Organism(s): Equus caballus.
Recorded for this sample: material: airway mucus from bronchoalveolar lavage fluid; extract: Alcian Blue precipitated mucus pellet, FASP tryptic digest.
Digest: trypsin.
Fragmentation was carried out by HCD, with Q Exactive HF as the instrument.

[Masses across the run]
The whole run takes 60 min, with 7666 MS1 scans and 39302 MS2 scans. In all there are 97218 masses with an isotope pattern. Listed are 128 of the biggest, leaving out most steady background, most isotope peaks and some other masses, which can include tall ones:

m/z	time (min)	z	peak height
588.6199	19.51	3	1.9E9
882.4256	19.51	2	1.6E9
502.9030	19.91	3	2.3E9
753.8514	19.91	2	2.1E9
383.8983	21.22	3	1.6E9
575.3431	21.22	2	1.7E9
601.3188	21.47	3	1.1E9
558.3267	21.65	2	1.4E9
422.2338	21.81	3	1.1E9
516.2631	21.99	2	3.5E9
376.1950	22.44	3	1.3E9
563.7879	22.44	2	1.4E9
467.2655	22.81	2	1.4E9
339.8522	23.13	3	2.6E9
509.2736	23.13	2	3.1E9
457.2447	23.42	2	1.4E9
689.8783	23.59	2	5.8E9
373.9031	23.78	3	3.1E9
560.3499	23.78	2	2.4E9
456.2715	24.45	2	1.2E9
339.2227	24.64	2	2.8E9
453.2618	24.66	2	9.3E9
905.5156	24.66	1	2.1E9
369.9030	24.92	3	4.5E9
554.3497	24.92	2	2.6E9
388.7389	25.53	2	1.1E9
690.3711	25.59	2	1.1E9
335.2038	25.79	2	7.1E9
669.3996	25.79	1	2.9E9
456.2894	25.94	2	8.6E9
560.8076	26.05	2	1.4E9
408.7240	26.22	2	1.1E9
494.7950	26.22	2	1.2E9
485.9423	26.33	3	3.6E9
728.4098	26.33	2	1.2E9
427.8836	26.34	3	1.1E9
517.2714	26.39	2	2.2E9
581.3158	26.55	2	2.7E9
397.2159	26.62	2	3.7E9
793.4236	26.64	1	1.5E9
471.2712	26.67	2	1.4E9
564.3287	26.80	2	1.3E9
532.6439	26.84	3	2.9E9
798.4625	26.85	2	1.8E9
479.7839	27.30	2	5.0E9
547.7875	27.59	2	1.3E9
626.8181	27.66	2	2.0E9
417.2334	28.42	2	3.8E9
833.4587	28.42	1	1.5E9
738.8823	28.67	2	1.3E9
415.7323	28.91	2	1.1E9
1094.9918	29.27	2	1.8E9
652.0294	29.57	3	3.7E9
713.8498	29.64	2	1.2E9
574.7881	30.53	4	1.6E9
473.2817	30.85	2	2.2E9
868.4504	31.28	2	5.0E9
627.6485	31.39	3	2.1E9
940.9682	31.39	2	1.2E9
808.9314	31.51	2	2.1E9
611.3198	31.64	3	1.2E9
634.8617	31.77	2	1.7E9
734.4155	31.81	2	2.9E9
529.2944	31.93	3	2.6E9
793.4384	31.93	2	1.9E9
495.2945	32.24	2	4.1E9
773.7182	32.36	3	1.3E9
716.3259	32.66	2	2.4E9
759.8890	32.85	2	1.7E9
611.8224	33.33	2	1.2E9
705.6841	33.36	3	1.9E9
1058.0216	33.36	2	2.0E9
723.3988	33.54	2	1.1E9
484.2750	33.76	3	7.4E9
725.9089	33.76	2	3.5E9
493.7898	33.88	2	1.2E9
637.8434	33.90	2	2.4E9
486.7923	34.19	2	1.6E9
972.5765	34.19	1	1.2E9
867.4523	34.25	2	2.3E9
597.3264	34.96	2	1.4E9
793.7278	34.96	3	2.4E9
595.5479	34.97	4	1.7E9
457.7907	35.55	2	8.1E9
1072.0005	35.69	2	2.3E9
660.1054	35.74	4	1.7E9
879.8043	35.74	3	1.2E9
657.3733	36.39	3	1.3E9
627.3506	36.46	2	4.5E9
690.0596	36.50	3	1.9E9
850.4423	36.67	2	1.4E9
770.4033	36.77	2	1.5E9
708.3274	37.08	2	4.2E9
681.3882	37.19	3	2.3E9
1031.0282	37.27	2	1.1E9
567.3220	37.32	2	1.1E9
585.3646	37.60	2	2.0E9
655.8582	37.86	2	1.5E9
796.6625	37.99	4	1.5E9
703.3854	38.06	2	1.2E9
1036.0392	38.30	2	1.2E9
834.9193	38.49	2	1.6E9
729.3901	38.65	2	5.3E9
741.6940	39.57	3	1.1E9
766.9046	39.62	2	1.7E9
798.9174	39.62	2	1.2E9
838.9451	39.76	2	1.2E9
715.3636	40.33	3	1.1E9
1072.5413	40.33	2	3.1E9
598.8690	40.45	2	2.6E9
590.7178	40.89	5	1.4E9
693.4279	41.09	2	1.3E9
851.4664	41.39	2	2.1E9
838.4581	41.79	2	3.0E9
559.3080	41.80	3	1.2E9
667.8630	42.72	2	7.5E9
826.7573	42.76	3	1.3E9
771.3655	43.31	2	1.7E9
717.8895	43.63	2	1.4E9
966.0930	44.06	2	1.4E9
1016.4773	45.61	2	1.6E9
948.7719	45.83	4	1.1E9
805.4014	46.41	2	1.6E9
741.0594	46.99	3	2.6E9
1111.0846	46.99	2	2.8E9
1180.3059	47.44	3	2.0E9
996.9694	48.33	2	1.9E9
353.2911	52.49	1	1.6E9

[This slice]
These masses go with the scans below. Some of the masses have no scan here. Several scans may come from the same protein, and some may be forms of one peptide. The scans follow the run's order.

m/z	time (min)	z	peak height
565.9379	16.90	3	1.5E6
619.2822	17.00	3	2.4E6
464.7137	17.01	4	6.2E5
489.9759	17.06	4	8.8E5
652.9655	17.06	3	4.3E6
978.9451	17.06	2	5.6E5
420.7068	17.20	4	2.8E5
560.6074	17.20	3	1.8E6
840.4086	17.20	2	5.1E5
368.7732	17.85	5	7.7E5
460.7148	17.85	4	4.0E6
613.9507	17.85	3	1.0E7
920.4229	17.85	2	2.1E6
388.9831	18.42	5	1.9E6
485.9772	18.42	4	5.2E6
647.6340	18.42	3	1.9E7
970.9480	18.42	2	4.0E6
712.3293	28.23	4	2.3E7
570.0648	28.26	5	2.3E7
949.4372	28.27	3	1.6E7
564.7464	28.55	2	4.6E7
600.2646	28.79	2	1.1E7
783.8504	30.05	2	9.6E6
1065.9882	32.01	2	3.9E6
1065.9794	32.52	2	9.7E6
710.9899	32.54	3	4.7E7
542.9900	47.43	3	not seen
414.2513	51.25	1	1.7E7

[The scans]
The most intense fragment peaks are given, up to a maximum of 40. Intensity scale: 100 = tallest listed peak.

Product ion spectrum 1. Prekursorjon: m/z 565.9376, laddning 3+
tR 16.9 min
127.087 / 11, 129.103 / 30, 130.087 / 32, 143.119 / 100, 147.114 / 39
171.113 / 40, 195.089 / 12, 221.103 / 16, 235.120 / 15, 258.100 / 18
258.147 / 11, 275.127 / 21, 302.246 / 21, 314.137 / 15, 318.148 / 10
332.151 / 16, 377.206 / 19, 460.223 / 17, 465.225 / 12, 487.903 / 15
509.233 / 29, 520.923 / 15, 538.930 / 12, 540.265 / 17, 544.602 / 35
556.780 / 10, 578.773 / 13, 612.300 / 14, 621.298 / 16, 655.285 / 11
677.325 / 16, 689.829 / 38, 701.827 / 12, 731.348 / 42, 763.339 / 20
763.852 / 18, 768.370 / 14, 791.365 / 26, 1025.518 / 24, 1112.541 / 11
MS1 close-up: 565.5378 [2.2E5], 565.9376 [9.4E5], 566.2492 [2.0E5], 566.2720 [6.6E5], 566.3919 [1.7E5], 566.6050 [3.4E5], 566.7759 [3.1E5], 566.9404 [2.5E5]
Peak labels: y1 +K 147.114; y3 +TE 377.206; y4 +Y 540.265; y5 +H 677.325; y6 +N 791.365; y9 +ALH 1112.541; y9++ 556.780; y10++ +E 621.298; y11++ +H 689.829; y11+++ 460.223; y12++ +M[Oxidation] 763.339; y12+++ 509.233; b2 +AV 171.113; b3 +M[Oxidation] 318.148; b6 +HEA 655.285; b7 +L 768.370; b10++ +HNH 578.773; y1-H2O 129.103; y1-NH3 130.087; y2-H2O 258.147; y10-H2O++ 612.300; y12-CH4SO++ 731.348; b12-H2O++ 701.827; a2 143.119; p-CH4SO+++ 544.602
Likeliest peptide: AVM[Oxidation]HEALHNHYTEK
Reliability: confident, 99%
Also possible: nothing close

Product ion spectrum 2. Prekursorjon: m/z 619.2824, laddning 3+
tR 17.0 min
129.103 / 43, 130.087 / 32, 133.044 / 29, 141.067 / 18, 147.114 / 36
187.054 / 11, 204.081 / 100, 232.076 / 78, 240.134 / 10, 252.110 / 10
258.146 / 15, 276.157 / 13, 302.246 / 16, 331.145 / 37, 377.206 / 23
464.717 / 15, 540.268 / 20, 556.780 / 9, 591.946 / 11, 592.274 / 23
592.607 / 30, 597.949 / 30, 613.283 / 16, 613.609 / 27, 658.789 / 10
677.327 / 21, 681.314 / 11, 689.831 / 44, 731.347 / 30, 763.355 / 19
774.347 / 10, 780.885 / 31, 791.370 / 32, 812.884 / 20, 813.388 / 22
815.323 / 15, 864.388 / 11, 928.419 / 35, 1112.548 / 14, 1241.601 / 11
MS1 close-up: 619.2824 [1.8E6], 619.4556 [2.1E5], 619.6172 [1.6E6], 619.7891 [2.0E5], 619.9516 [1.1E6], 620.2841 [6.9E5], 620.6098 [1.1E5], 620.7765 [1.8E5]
Against scan 1, the neutral mass is about 160.03 Da heavier. Shared peaks include that scan's y3, y4, y5, y6, y9, y9++, y11++ and y12++. Shifted by that mass, divided by the ion's charge: scan 1's b2 to 331.145 (b3 here), b6 to 815.323 (b7 here), b7 to 928.419 (b8 here), b10++ to 658.789 (b11++ here).
Peak labels: y1 +K 147.114; y2 +E 276.157; y3 +T 377.206; y4 +Y 540.268; y5 +H 677.327; y6 +N 791.370; y7++ +H 464.717; y9 +AL 1112.548; y9++ 556.780; y10 +E 1241.601; y11++ +H 689.831; y12++ +M[Oxidation] 763.355; y13++ +V 812.884; b2 +C[Carbamidomethyl]A 232.076; b3 +V 331.145; b7 815.323; b8 +L 928.419; b11++ +HNH 658.789; y1-H2O 129.103; y1-NH3 130.087; y2-H2O 258.146; y6-NH3 774.347; y11-NH3++ 681.314; y12-CH4SO++ 731.347; y13-CH4SO++ 780.885; a1 133.044; a2 204.081; p-CH4SO+++ 597.949; p-H2O+++ 613.283; p-NH3+++ 613.609; internal HN 252.110; y13++ 13C 813.388
Likeliest peptide: C[Carbamidomethyl]AVM[Oxidation]HEALHNHYTEK
Reliability: confident, 99%
Also possible: nothing close

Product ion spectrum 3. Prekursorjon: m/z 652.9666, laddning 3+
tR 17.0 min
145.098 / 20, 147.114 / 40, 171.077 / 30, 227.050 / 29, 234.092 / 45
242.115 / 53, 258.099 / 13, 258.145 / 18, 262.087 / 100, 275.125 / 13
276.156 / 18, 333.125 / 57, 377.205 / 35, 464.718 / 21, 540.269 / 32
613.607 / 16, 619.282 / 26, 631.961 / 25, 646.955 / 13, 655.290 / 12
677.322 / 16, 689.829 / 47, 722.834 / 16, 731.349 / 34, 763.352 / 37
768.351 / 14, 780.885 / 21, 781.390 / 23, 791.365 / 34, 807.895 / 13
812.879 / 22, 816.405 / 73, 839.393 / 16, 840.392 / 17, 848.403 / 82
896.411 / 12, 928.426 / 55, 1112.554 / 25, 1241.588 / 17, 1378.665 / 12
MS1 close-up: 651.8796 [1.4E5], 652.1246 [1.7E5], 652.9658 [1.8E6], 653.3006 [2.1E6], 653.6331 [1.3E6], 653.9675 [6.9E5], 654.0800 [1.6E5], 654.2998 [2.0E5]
Compared with scan 2, this peptide measures about 101.05 Da heavier. Shared peaks include that scan's y5, y6, y7++, y9, y10, y11++, y12++ and y13++. Moved by the same mass: that scan's b2 to 333.125 (b3 here).
Peak labels: y1 +K 147.114; y2 +E 276.156; y3 +T 377.205; y4 +Y 540.269; y5 +H 677.322; y6 +N 791.365; y7 +H 928.426; y7++ 464.718; y9 +AL 1112.554; y10 +E 1241.588; y11 +H 1378.665; y11++ 689.829; y12++ +M[Oxidation] 763.352; y13++ +V 812.879; y14++ +A 848.403; y15+++ +C[Carbamidomethyl] 619.282; b2 +TC[Carbamidomethyl] 262.087; b3 +A 333.125; y2-H2O 258.145; y12-CH4SO++ 731.349; y13-CH4SO++ 780.885; y14-CH4SO++ 816.405; y14-H2O++ 839.393; a2 234.092; p-H2O+++ 646.955; y13-CH4SO++ 13C 781.390
Likeliest peptide: TC[Carbamidomethyl]AVM[Oxidation]HEALHNHYTEK
Reliability: confident, 99%
Also possible: nothing close

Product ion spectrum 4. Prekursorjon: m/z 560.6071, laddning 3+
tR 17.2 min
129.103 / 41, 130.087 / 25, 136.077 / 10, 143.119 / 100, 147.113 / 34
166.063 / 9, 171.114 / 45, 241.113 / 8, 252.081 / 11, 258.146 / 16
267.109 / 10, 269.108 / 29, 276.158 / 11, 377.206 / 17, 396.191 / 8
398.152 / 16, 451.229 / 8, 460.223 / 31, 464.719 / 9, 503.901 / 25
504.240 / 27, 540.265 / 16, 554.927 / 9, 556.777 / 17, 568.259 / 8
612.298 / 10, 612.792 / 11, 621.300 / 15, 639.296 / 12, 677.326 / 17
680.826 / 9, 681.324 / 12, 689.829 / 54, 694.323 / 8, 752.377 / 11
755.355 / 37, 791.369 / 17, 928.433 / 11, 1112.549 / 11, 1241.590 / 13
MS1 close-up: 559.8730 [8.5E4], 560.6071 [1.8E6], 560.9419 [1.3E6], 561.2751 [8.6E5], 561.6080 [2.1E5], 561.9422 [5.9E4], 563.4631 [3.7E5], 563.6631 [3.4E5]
Against scan 1, this peptide measures about 15.99 Da lighter. Shared peaks include that scan's y4, y5, y6, y9, y9++, y10++, y11++ and y11+++. Shifted by that mass, divided by the ion's charge: that scan's b6 to 639.296, b7 to 752.377, y12++ to 755.355, y12+++ to 503.901.
Peak labels: y1 +K 147.113; y2 +E 276.158; y3 +T 377.206; y4 +Y 540.265; y5 +H 677.326; y6 +N 791.369; y6++ 396.191; y7 +H 928.433; y7++ 464.719; y9 +AL 1112.549; y9++ 556.777; y10 +E 1241.590; y10++ 621.300; y11++ +H 689.829; y11+++ 460.223; y12++ +M 755.355; y12+++ 503.901; b2 +AV 171.114; b5 +MHE 568.259; b6 +A 639.296; b7 +L 752.377; y1-H2O 129.103; y1-NH3 130.087; y2-H2O 258.146; y10-H2O++ 612.298; y10-NH3++ 612.792; y11-H2O++ 680.826; y11-NH3++ 681.324; b12-NH3++ 694.323; a2 143.119; p-NH3+++ 554.927; internal MH-CO 241.113; internal HE 267.109; internal MH 269.108; internal MHE 398.152; internal HEAL 451.229; Imm-Y 136.077; y12+++ 13C 504.240
Likeliest peptide: AVMHEALHNHYTEK
Reliability: confident, 99%
Also possible: nothing close

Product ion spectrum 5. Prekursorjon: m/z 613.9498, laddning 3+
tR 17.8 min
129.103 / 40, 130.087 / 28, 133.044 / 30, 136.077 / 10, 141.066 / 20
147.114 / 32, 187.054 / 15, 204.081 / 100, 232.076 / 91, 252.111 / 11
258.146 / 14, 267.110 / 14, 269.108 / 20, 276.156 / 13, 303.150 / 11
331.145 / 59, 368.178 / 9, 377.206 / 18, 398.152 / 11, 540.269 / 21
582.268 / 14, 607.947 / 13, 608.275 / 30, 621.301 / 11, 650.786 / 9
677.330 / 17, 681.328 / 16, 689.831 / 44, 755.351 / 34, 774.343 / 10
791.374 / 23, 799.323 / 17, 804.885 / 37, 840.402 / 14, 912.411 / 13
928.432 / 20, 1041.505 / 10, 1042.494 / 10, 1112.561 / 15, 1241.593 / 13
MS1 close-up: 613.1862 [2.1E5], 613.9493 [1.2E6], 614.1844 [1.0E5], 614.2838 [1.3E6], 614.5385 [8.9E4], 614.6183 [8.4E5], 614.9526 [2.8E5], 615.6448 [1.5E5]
Compared with scan 2, this peptide measures about 16.00 Da lighter. Recurring here: that scan's y2, y3, y4, y5, y6, y9, y10 and y11++. Shifted by that mass, divided by the ion's charge: scan 2's b7 to 799.323, b8 to 912.411, b11++ to 650.786, y12++ to 755.351, y13++ to 804.885.
Peak labels: y1 +K 147.114; y2 +E 276.156; y3 +T 377.206; y4 +Y 540.269; y5 +H 677.330; y6 +N 791.374; y7 +H 928.432; y8 +L 1041.505; y9 +A 1112.561; y10 +E 1241.593; y10++ 621.301; y11++ +H 689.831; y12++ +M 755.351; y13++ +V 804.885; y14++ +A 840.402; b2 +C[Carbamidomethyl]A 232.076; b3 +V 331.145; b7 799.323; b8 +L 912.411; b10++ +HN 582.268; b11++ +H 650.786; y1-H2O 129.103; y1-NH3 130.087; y2-H2O 258.146; y6-NH3 774.343; y11-NH3++ 681.328; a1 133.044; a2 204.081; a3 303.150; p-H2O+++ 607.947; p-NH3+++ 608.275; internal HN 252.111; internal HE 267.110; internal MH 269.108; internal VMH 368.178; internal MHE 398.152; Imm-Y 136.077
Likeliest peptide: C[Carbamidomethyl]AVMHEALHNHYTEK
Reliability: confident, 99%
Also possible: nothing close

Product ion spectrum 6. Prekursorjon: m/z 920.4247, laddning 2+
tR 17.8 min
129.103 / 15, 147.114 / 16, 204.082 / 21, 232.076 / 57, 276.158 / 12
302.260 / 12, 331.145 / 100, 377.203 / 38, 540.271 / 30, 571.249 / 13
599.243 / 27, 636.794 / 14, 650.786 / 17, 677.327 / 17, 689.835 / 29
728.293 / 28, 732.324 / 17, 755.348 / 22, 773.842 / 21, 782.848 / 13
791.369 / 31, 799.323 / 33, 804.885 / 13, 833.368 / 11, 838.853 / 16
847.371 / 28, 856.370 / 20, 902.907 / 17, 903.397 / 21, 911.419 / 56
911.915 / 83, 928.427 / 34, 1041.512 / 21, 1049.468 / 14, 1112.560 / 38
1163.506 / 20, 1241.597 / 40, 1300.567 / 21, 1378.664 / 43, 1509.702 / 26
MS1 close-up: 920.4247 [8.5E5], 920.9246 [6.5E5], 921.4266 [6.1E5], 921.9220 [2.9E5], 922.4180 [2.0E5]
Same neutral mass as scan 5, at another charge and at about the same time. Shared peaks include scan 5's y6, y7, y8, y9, y10, y11++, y12++ and y13++.
Peak labels: y1 +K 147.114; y2 +E 276.158; y3 +T 377.203; y4 +Y 540.271; y5 +H 677.327; y6 +N 791.369; y7 +H 928.427; y8 +L 1041.512; y9 +A 1112.560; y10 +E 1241.597; y11 +H 1378.664; y11++ 689.835; y12 +M 1509.702; y12++ 755.348; y13++ +V 804.885; b2 +C[Carbamidomethyl]A 232.076; b3 +V 331.145; b5 +MH 599.243; b6 +E 728.293; b7 +A 799.323; b9 +LH 1049.468; b10 +N 1163.506; b11 +H 1300.567; b11++ 650.786; b12++ +Y 732.324; b13++ +T 782.848; b14++ +E 847.371; y1-H2O 129.103; b13-H2O++ 773.842; b14-NH3++ 838.853; a2 204.082; a5 571.249; p-H2O++ 911.419; p-NH3++ 911.915
Likeliest peptide: C[Carbamidomethyl]AVMHEALHNHYTEK
Reliability: confident, 99%
Also possible: nothing close

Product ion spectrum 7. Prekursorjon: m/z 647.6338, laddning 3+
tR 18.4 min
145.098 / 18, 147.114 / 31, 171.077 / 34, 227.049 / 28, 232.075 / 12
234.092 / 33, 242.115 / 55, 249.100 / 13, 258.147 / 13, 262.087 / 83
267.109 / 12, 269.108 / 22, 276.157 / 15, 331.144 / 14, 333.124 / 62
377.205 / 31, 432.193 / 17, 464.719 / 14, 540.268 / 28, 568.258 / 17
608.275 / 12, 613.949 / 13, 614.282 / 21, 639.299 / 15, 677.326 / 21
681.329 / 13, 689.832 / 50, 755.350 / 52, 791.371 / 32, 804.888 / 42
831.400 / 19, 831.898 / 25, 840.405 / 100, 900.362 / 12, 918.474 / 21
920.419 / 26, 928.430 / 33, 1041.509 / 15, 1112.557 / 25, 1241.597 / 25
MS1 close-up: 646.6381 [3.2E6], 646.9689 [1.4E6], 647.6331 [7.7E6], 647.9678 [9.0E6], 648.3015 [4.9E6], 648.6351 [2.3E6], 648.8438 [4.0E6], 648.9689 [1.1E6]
Against scan 3, the neutral mass is about 16.00 Da lighter. Shared peaks include scan 3's y4, y5, y6, y7, y7++, y9, y10 and y11++. Moved by the same mass, divided by the ion's charge: that scan's y12++ to 755.350, y13++ to 804.888, y14++ to 840.405, y15+++ to 613.949.
Peak labels: y1 +K 147.114; y2 +E 276.157; y3 +T 377.205; y4 +Y 540.268; y5 +H 677.326; y6 +N 791.371; y7 +H 928.430; y7++ 464.719; y8 +L 1041.509; y9 +A 1112.557; y10 +E 1241.597; y11++ +H 689.832; y12++ +M 755.350; y13++ +V 804.888; y14++ +A 840.405; y15++ +C[Carbamidomethyl] 920.419; y15+++ 613.949; b2 +TC[Carbamidomethyl] 262.087; b3 +A 333.124; b4 +V 432.193; y2-H2O 258.147; y14-H2O++ 831.400; y14-NH3++ 831.898; a2 234.092; internal C[Carbamidomethyl]A 232.075; internal HE-H2O 249.100; internal HE 267.109; internal MH 269.108; internal C[Carbamidomethyl]AV 331.144; y15+++ 13C 614.282
Likeliest peptide: TC[Carbamidomethyl]AVMHEALHNHYTEK
Reliability: confident, 99%
Also possible: nothing close

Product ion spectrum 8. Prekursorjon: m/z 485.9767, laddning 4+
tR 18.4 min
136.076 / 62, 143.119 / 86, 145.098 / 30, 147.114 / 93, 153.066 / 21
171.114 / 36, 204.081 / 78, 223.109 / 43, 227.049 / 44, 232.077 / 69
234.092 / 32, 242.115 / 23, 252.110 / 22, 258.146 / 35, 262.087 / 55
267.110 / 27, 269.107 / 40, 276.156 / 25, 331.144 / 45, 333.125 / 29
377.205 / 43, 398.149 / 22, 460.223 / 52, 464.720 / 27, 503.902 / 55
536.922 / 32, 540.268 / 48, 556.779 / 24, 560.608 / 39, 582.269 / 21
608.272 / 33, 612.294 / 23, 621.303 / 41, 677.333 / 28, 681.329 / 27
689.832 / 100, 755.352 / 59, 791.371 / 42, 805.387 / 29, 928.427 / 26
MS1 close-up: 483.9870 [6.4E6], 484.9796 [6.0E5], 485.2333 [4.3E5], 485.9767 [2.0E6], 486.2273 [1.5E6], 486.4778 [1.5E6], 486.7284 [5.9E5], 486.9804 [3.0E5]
Same neutral mass as scan 7, at another charge and at about the same time. Shared peaks include scan 7's y3, y4, y5, y6, y7, y7++, y11++ and y12++.
Peak labels: y1 +K 147.114; y2 +E 276.156; y3 +T 377.205; y4 +Y 540.268; y5 +H 677.333; y6 +N 791.371; y7 +H 928.427; y7++ 464.720; y9++ +AL 556.779; y10++ +E 621.303; y11++ +H 689.832; y11+++ 460.223; y12++ +M 755.352; y12+++ 503.902; y13+++ +V 536.922; y14+++ +A 560.608; b2 +TC[Carbamidomethyl] 262.087; b3 +A 333.125; y2-H2O 258.146; y10-H2O++ 612.294; a2 234.092; internal AV-CO 143.119; internal AV 171.114; internal C[Carbamidomethyl]A-CO 204.081; internal C[Carbamidomethyl]A 232.077; internal HN 252.110; internal HE 267.110; internal MH 269.107; internal C[Carbamidomethyl]AV 331.144; internal MHE 398.149; Imm-Y 136.076
Likeliest peptide: TC[Carbamidomethyl]AVMHEALHNHYTEK
Reliability: confident, 99%
Also possible: nothing close

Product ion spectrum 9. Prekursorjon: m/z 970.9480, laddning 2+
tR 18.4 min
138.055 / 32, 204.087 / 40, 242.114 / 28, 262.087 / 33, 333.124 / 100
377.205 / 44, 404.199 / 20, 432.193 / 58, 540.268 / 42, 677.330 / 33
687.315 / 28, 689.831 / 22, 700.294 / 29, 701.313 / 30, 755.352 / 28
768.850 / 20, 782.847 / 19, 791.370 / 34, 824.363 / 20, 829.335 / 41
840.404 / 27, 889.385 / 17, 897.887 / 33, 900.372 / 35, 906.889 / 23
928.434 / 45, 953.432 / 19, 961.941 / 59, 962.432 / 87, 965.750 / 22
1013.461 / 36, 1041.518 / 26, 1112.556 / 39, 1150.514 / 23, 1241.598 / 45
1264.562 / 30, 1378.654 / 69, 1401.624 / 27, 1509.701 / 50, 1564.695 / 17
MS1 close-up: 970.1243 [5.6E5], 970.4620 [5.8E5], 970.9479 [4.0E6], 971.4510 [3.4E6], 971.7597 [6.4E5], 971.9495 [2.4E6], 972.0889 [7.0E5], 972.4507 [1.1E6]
Same neutral mass as scan 7, at another charge and at about the same time. Shared peaks include that scan's y6, y7, y8, y9, y10, y11++, y12++ and y14++.
Peak labels: y3 +TEK 377.205; y4 +Y 540.268; y5 +H 677.330; y6 +N 791.370; y7 +H 928.434; y8 +L 1041.518; y9 +A 1112.556; y10 +E 1241.598; y11 +H 1378.654; y11++ 689.831; y12 +M 1509.701; y12++ 755.352; y14++ +AV 840.404; b2 +TC[Carbamidomethyl] 262.087; b3 +A 333.124; b4 +V 432.193; b6 +MH 700.294; b7 +E 829.335; b8 +A 900.372; b9 +L 1013.461; b10 +H 1150.514; b11 +N 1264.562; b12 +H 1401.624; b12++ 701.313; b13 +Y 1564.695; b13++ 782.847; b15++ +TE 897.887; b14-H2O++ 824.363; b15-NH3++ 889.385; a4 404.199; p-H2O++ 961.941; p-NH3++ 962.432
Likeliest peptide: TC[Carbamidomethyl]AVMHEALHNHYTEK
Reliability: confident, 99%
Also possible: nothing close

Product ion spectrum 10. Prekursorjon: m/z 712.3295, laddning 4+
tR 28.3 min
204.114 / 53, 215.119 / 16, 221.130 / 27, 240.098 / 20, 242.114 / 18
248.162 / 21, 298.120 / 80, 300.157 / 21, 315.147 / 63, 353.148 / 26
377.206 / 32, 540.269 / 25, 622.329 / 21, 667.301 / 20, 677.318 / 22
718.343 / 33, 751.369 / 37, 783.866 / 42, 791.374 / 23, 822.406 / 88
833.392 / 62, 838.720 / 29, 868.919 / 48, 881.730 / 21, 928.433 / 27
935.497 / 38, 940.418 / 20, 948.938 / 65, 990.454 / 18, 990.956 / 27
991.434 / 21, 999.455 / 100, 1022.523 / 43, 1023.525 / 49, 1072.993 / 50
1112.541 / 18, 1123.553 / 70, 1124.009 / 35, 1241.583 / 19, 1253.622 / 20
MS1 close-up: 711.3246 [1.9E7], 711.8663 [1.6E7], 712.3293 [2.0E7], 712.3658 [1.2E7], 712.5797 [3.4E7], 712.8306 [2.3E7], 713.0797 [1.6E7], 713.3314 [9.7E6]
Compared with scan 9, this peptide measures about 905.41 Da heavier. Shared peaks include scan 9's y3, y4, y6, y7, y9 and y10.
Peak labels: y3 +TEK 377.206; y4 +Y 540.269; y6 +NH 791.374; y7 +H 928.433; y9 +AL 1112.541; y10 +E 1241.583; y11++ +H[Carbamidomethyl] 718.343; y12++ +M 783.866; y13++ +V 833.392; y14++ +A 868.919; y15++ +C[Carbamidomethyl] 948.938; y16++ +T 999.455; y17++ +F 1072.993; b2 +WQ 315.147; y15-NH3++ 940.418; y16-H2O++ 990.454; y16-NH3++ 990.956; b2-NH3 298.120
Likeliest peptide: WQQGTTFTC[Carbamidomethyl]AVMH[Carbamidomethyl]EALHNHYTEK
Reliability: probable, 85%
Also possible: nothing close

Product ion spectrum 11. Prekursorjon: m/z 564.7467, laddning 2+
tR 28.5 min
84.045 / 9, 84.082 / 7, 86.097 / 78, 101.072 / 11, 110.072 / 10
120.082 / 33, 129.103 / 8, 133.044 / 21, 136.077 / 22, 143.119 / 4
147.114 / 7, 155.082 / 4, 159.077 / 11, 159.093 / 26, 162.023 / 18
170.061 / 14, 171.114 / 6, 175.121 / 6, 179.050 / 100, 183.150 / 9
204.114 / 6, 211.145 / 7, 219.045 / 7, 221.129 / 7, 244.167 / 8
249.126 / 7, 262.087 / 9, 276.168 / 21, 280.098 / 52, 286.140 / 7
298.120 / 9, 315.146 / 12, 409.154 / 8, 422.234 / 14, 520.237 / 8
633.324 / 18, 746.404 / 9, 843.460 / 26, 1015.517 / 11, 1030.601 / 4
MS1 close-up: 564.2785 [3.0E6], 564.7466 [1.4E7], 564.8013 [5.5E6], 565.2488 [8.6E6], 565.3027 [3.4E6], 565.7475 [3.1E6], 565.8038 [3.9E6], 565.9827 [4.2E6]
Peak labels: y1 +C[Carbamidomethyl] 179.050; y2 +T 280.098; b2 +WQ 315.146; y2-H2O 262.087; y3-H2O 409.154; b2-NH3 298.120; Imm-Q-NH3 84.045; Imm-Q 101.072; Imm-F 120.082; Imm-C(cam) 133.044; Imm-W 159.093
Likeliest peptide: WQQGTTFTC[Carbamidomethyl]
Reliability: likely, 70%
Also possible: nothing close

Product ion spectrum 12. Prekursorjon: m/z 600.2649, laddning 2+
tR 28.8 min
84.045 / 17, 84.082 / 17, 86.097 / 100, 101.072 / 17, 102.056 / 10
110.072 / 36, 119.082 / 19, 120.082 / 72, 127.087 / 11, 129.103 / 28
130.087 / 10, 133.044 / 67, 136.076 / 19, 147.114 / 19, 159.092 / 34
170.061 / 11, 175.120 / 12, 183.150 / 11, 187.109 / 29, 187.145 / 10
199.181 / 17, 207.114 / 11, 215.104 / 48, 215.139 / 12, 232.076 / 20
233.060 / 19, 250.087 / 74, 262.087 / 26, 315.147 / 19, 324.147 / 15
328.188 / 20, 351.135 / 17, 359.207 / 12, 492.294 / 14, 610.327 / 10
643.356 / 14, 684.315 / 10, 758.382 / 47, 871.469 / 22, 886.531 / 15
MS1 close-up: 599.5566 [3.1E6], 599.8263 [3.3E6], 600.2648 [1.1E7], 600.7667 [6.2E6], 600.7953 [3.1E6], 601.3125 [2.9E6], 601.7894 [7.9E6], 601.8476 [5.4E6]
Peak labels: y2 +C[Carbamidomethyl]A 250.087; y3 +T 351.135; b2 +WQ 315.147; y2-H2O 232.076; b6-H2O 684.315; Imm-Q-NH3 84.045; Imm-Q 101.072; Imm-F 120.082; Imm-C(cam) 133.044; Imm-W 159.092
Likeliest peptide: WQQGTTFTC[Carbamidomethyl]A
Reliability: likely, 65%
Also possible: nothing close

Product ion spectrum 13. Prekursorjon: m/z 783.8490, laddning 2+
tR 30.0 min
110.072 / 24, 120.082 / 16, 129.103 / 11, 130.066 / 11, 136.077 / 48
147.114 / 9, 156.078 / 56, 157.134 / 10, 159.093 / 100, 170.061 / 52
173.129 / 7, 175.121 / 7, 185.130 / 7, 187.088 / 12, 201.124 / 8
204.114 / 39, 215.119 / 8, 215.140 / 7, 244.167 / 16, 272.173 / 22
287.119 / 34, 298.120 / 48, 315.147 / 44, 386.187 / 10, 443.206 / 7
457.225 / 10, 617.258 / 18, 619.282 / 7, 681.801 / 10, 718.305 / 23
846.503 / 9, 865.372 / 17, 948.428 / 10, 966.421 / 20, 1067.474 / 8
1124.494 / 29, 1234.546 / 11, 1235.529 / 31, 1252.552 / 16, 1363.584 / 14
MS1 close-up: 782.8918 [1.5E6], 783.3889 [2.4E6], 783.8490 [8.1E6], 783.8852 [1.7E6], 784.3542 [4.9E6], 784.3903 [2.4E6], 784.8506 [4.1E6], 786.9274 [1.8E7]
Peak labels: y1 +H 156.078; y2 +M 287.119; y3 +V 386.187; y4 +A 457.225; y5 +C[Carbamidomethyl] 617.258; y6 +T 718.305; y7 +F 865.372; y8 +T 966.421; y9 +T 1067.474; y10 +G 1124.494; y11 +Q 1252.552; b2 +WQ 315.147; b3 +Q 443.206; y11-H2O 1234.546; y11-NH3 1235.529; y12-NH3 1363.584; y12-H2O++ 681.801; b2-NH3 298.120; Imm-H 110.072; Imm-F 120.082; Imm-W 159.093
Likeliest peptide: WQQGTTFTC[Carbamidomethyl]AVMH
Reliability: confident, 99%
Also possible: nothing close

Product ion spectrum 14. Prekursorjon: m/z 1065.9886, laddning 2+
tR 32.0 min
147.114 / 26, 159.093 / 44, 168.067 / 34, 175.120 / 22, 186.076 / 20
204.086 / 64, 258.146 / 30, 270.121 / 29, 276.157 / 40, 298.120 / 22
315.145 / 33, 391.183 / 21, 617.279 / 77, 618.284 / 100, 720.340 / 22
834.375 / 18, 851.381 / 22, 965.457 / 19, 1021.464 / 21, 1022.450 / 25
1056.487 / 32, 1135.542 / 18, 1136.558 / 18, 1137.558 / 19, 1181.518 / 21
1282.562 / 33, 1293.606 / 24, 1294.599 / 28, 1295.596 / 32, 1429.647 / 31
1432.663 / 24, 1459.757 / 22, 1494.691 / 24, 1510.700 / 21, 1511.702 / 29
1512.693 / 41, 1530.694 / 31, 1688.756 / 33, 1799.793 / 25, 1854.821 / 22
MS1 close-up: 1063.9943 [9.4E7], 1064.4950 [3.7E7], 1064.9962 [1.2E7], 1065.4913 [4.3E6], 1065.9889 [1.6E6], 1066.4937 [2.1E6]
Against scan 13, the neutral mass is about 564.28 Da heavier. Recurring here: scan 13's b2. Moved by the same mass: that scan's y1 to 720.340 (y6 here), y2 to 851.381 (y7 here), y6 to 1282.562 (y11 here), y7 to 1429.647 (y12 here), y8 to 1530.694 (y13 here).
Peak labels: y2 +HN 270.121; y6 720.340; y7 +M 851.381; y11 1282.562; y12 +F 1429.647; y13 +T 1530.694; y15 +GT 1688.756; b2 +WQ 315.145; b10 1181.518; y13-H2O 1512.693; y16-NH3 1799.793; b2-NH3 298.120; Imm-W 159.093
Likeliest peptide: WQQGTTFTC[Carbamidomethyl]AVMHEALHN
Reliability: confident, 99%
Also possible: nothing close

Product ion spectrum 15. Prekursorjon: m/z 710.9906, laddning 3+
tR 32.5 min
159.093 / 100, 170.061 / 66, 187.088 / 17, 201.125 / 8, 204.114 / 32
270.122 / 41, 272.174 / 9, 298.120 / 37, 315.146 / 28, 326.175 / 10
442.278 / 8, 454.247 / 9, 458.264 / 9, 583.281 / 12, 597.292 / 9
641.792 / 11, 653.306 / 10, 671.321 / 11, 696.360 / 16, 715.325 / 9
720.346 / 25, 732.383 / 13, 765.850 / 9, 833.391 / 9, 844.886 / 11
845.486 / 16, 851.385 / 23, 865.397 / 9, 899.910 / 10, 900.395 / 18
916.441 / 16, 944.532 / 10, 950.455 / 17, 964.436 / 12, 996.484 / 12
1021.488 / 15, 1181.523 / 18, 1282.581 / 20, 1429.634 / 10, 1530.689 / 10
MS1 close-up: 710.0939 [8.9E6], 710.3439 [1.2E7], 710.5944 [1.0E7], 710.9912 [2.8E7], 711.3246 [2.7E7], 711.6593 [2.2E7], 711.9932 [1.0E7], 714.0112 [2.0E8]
The same neutral mass as scan 14, in a different charge state and at about the same time. The peaks in common include scan 14's b2, b10, y2, y6, y7, y11, y12 and y13.
Peak labels: y2 +HN 270.122; y4 +AL 454.247; y5 +E 583.281; y6 +H 720.346; y7 +M 851.385; y9 +AV 1021.488; y11 +TC[Carbamidomethyl] 1282.581; y11++ 641.792; y12 +F 1429.634; y12++ 715.325; y13 +T 1530.689; y13++ 765.850; y15++ +GT 844.886; b2 +WQ 315.146; b8 950.455; b10 +C[Carbamidomethyl]A 1181.523; y16-H2O++ 899.910; y16-NH3++ 900.395; y17-NH3++ 964.436; b2-NH3 298.120; Imm-W 159.093
Likeliest peptide: WQQGTTFTC[Carbamidomethyl]AVMHEALHN
Reliability: confident, 99%
Also possible: nothing close

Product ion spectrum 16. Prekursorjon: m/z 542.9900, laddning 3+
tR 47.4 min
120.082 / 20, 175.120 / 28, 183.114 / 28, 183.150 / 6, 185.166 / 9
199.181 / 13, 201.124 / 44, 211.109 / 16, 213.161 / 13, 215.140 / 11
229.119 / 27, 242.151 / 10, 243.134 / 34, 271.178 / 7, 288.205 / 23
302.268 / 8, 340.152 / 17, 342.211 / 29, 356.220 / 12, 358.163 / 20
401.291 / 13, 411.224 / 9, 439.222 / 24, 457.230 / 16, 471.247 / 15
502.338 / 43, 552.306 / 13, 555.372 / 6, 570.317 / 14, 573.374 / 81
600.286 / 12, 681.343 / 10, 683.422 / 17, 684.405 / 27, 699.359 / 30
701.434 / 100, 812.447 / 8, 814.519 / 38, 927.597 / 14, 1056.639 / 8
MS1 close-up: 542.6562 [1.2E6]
Peak labels: y1 +R 175.120; y2 +I 288.205; y3 +I 401.291; y4 +T 502.338; y5 +A 573.374; y6 +Q 701.434; y7 +I 814.519; y8 +I 927.597; y9 +E 1056.639; b2 +EV 229.119; b3 +E 358.163; b4 +V 457.230; b5 +L 570.317; b6 +E 699.359; b7 +I 812.447; y2-NH3 271.178; y6-H2O 683.422; y6-NH3 684.405; y6-H2O++ 342.211; b2-H2O 211.109; b3-H2O 340.152; b4-H2O 439.222; b5-H2O 552.306; b6-H2O 681.343; a2 201.124; internal VL-CO 185.166; internal VL 213.161; internal TI 215.140; internal IQ 242.151; internal LE 243.134; internal LEI 356.220; internal EVLE 471.247
Likeliest peptide: EVEVLEIIQATIIR as its M+1 isotope
Reliability: confident, 99%
Also possible: nothing close

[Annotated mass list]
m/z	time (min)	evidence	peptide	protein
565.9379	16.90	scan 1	AVM[Oxidation]HEALHNHYTEK	IGHM
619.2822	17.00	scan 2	C[Carbamidomethyl]AVM[Oxidation]HEALHNHYTEK	IGHM
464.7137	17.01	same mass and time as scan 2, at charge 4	C[Carbamidomethyl]AVM[Oxidation]HEALHNHYTEK	IGHM
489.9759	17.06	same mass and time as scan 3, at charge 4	TC[Carbamidomethyl]AVM[Oxidation]HEALHNHYTEK	IGHM
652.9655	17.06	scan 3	TC[Carbamidomethyl]AVM[Oxidation]HEALHNHYTEK	IGHM
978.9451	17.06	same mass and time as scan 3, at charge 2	TC[Carbamidomethyl]AVM[Oxidation]HEALHNHYTEK	IGHM
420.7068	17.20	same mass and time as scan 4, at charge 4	AVMHEALHNHYTEK	IGHM
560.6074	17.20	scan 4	AVMHEALHNHYTEK	IGHM
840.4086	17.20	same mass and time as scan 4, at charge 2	AVMHEALHNHYTEK	IGHM
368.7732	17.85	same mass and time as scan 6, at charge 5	C[Carbamidomethyl]AVMHEALHNHYTEK	IGHM
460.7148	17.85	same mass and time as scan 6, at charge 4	C[Carbamidomethyl]AVMHEALHNHYTEK	IGHM
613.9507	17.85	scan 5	C[Carbamidomethyl]AVMHEALHNHYTEK	IGHM
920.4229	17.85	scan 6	C[Carbamidomethyl]AVMHEALHNHYTEK	IGHM
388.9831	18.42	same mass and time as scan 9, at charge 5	TC[Carbamidomethyl]AVMHEALHNHYTEK	IGHM
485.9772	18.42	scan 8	TC[Carbamidomethyl]AVMHEALHNHYTEK	IGHM
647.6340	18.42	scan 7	TC[Carbamidomethyl]AVMHEALHNHYTEK	IGHM
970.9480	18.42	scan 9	TC[Carbamidomethyl]AVMHEALHNHYTEK	IGHM
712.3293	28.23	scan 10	WQQGTTFTC[Carbamidomethyl]AVMH[Carbamidomethyl]EALHNHYTEK	IGHM
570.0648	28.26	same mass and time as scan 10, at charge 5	WQQGTTFTC[Carbamidomethyl]AVMH[Carbamidomethyl]EALHNHYTEK	IGHM
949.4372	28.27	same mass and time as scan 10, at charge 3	WQQGTTFTC[Carbamidomethyl]AVMH[Carbamidomethyl]EALHNHYTEK	IGHM
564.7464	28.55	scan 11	WQQGTTFTC[Carbamidomethyl] (uncertain)	IGHM, if the peptide is right
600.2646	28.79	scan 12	WQQGTTFTC[Carbamidomethyl]A (uncertain)	IGHM, if the peptide is right
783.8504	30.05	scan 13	WQQGTTFTC[Carbamidomethyl]AVMH	IGHM
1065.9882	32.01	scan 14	WQQGTTFTC[Carbamidomethyl]AVMHEALHN	IGHM
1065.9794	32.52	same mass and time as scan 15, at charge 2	WQQGTTFTC[Carbamidomethyl]AVMHEALHN	IGHM
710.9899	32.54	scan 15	WQQGTTFTC[Carbamidomethyl]AVMHEALHN	IGHM
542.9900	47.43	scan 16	EVEVLEIIQATIIR as its M+1 isotope	MVP
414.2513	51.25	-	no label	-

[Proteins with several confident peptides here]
- Scans 1, 2, 3, 4, 5, 6, 7, 8, 9, 10, 13, 14 and 15: 6 peptides of Immunoglobulin heavy constant mu (IGHM, A0A5F5PLA4). These scans cover residues 426-448 of its 525 residues. Scans 11 and 12 may belong here too.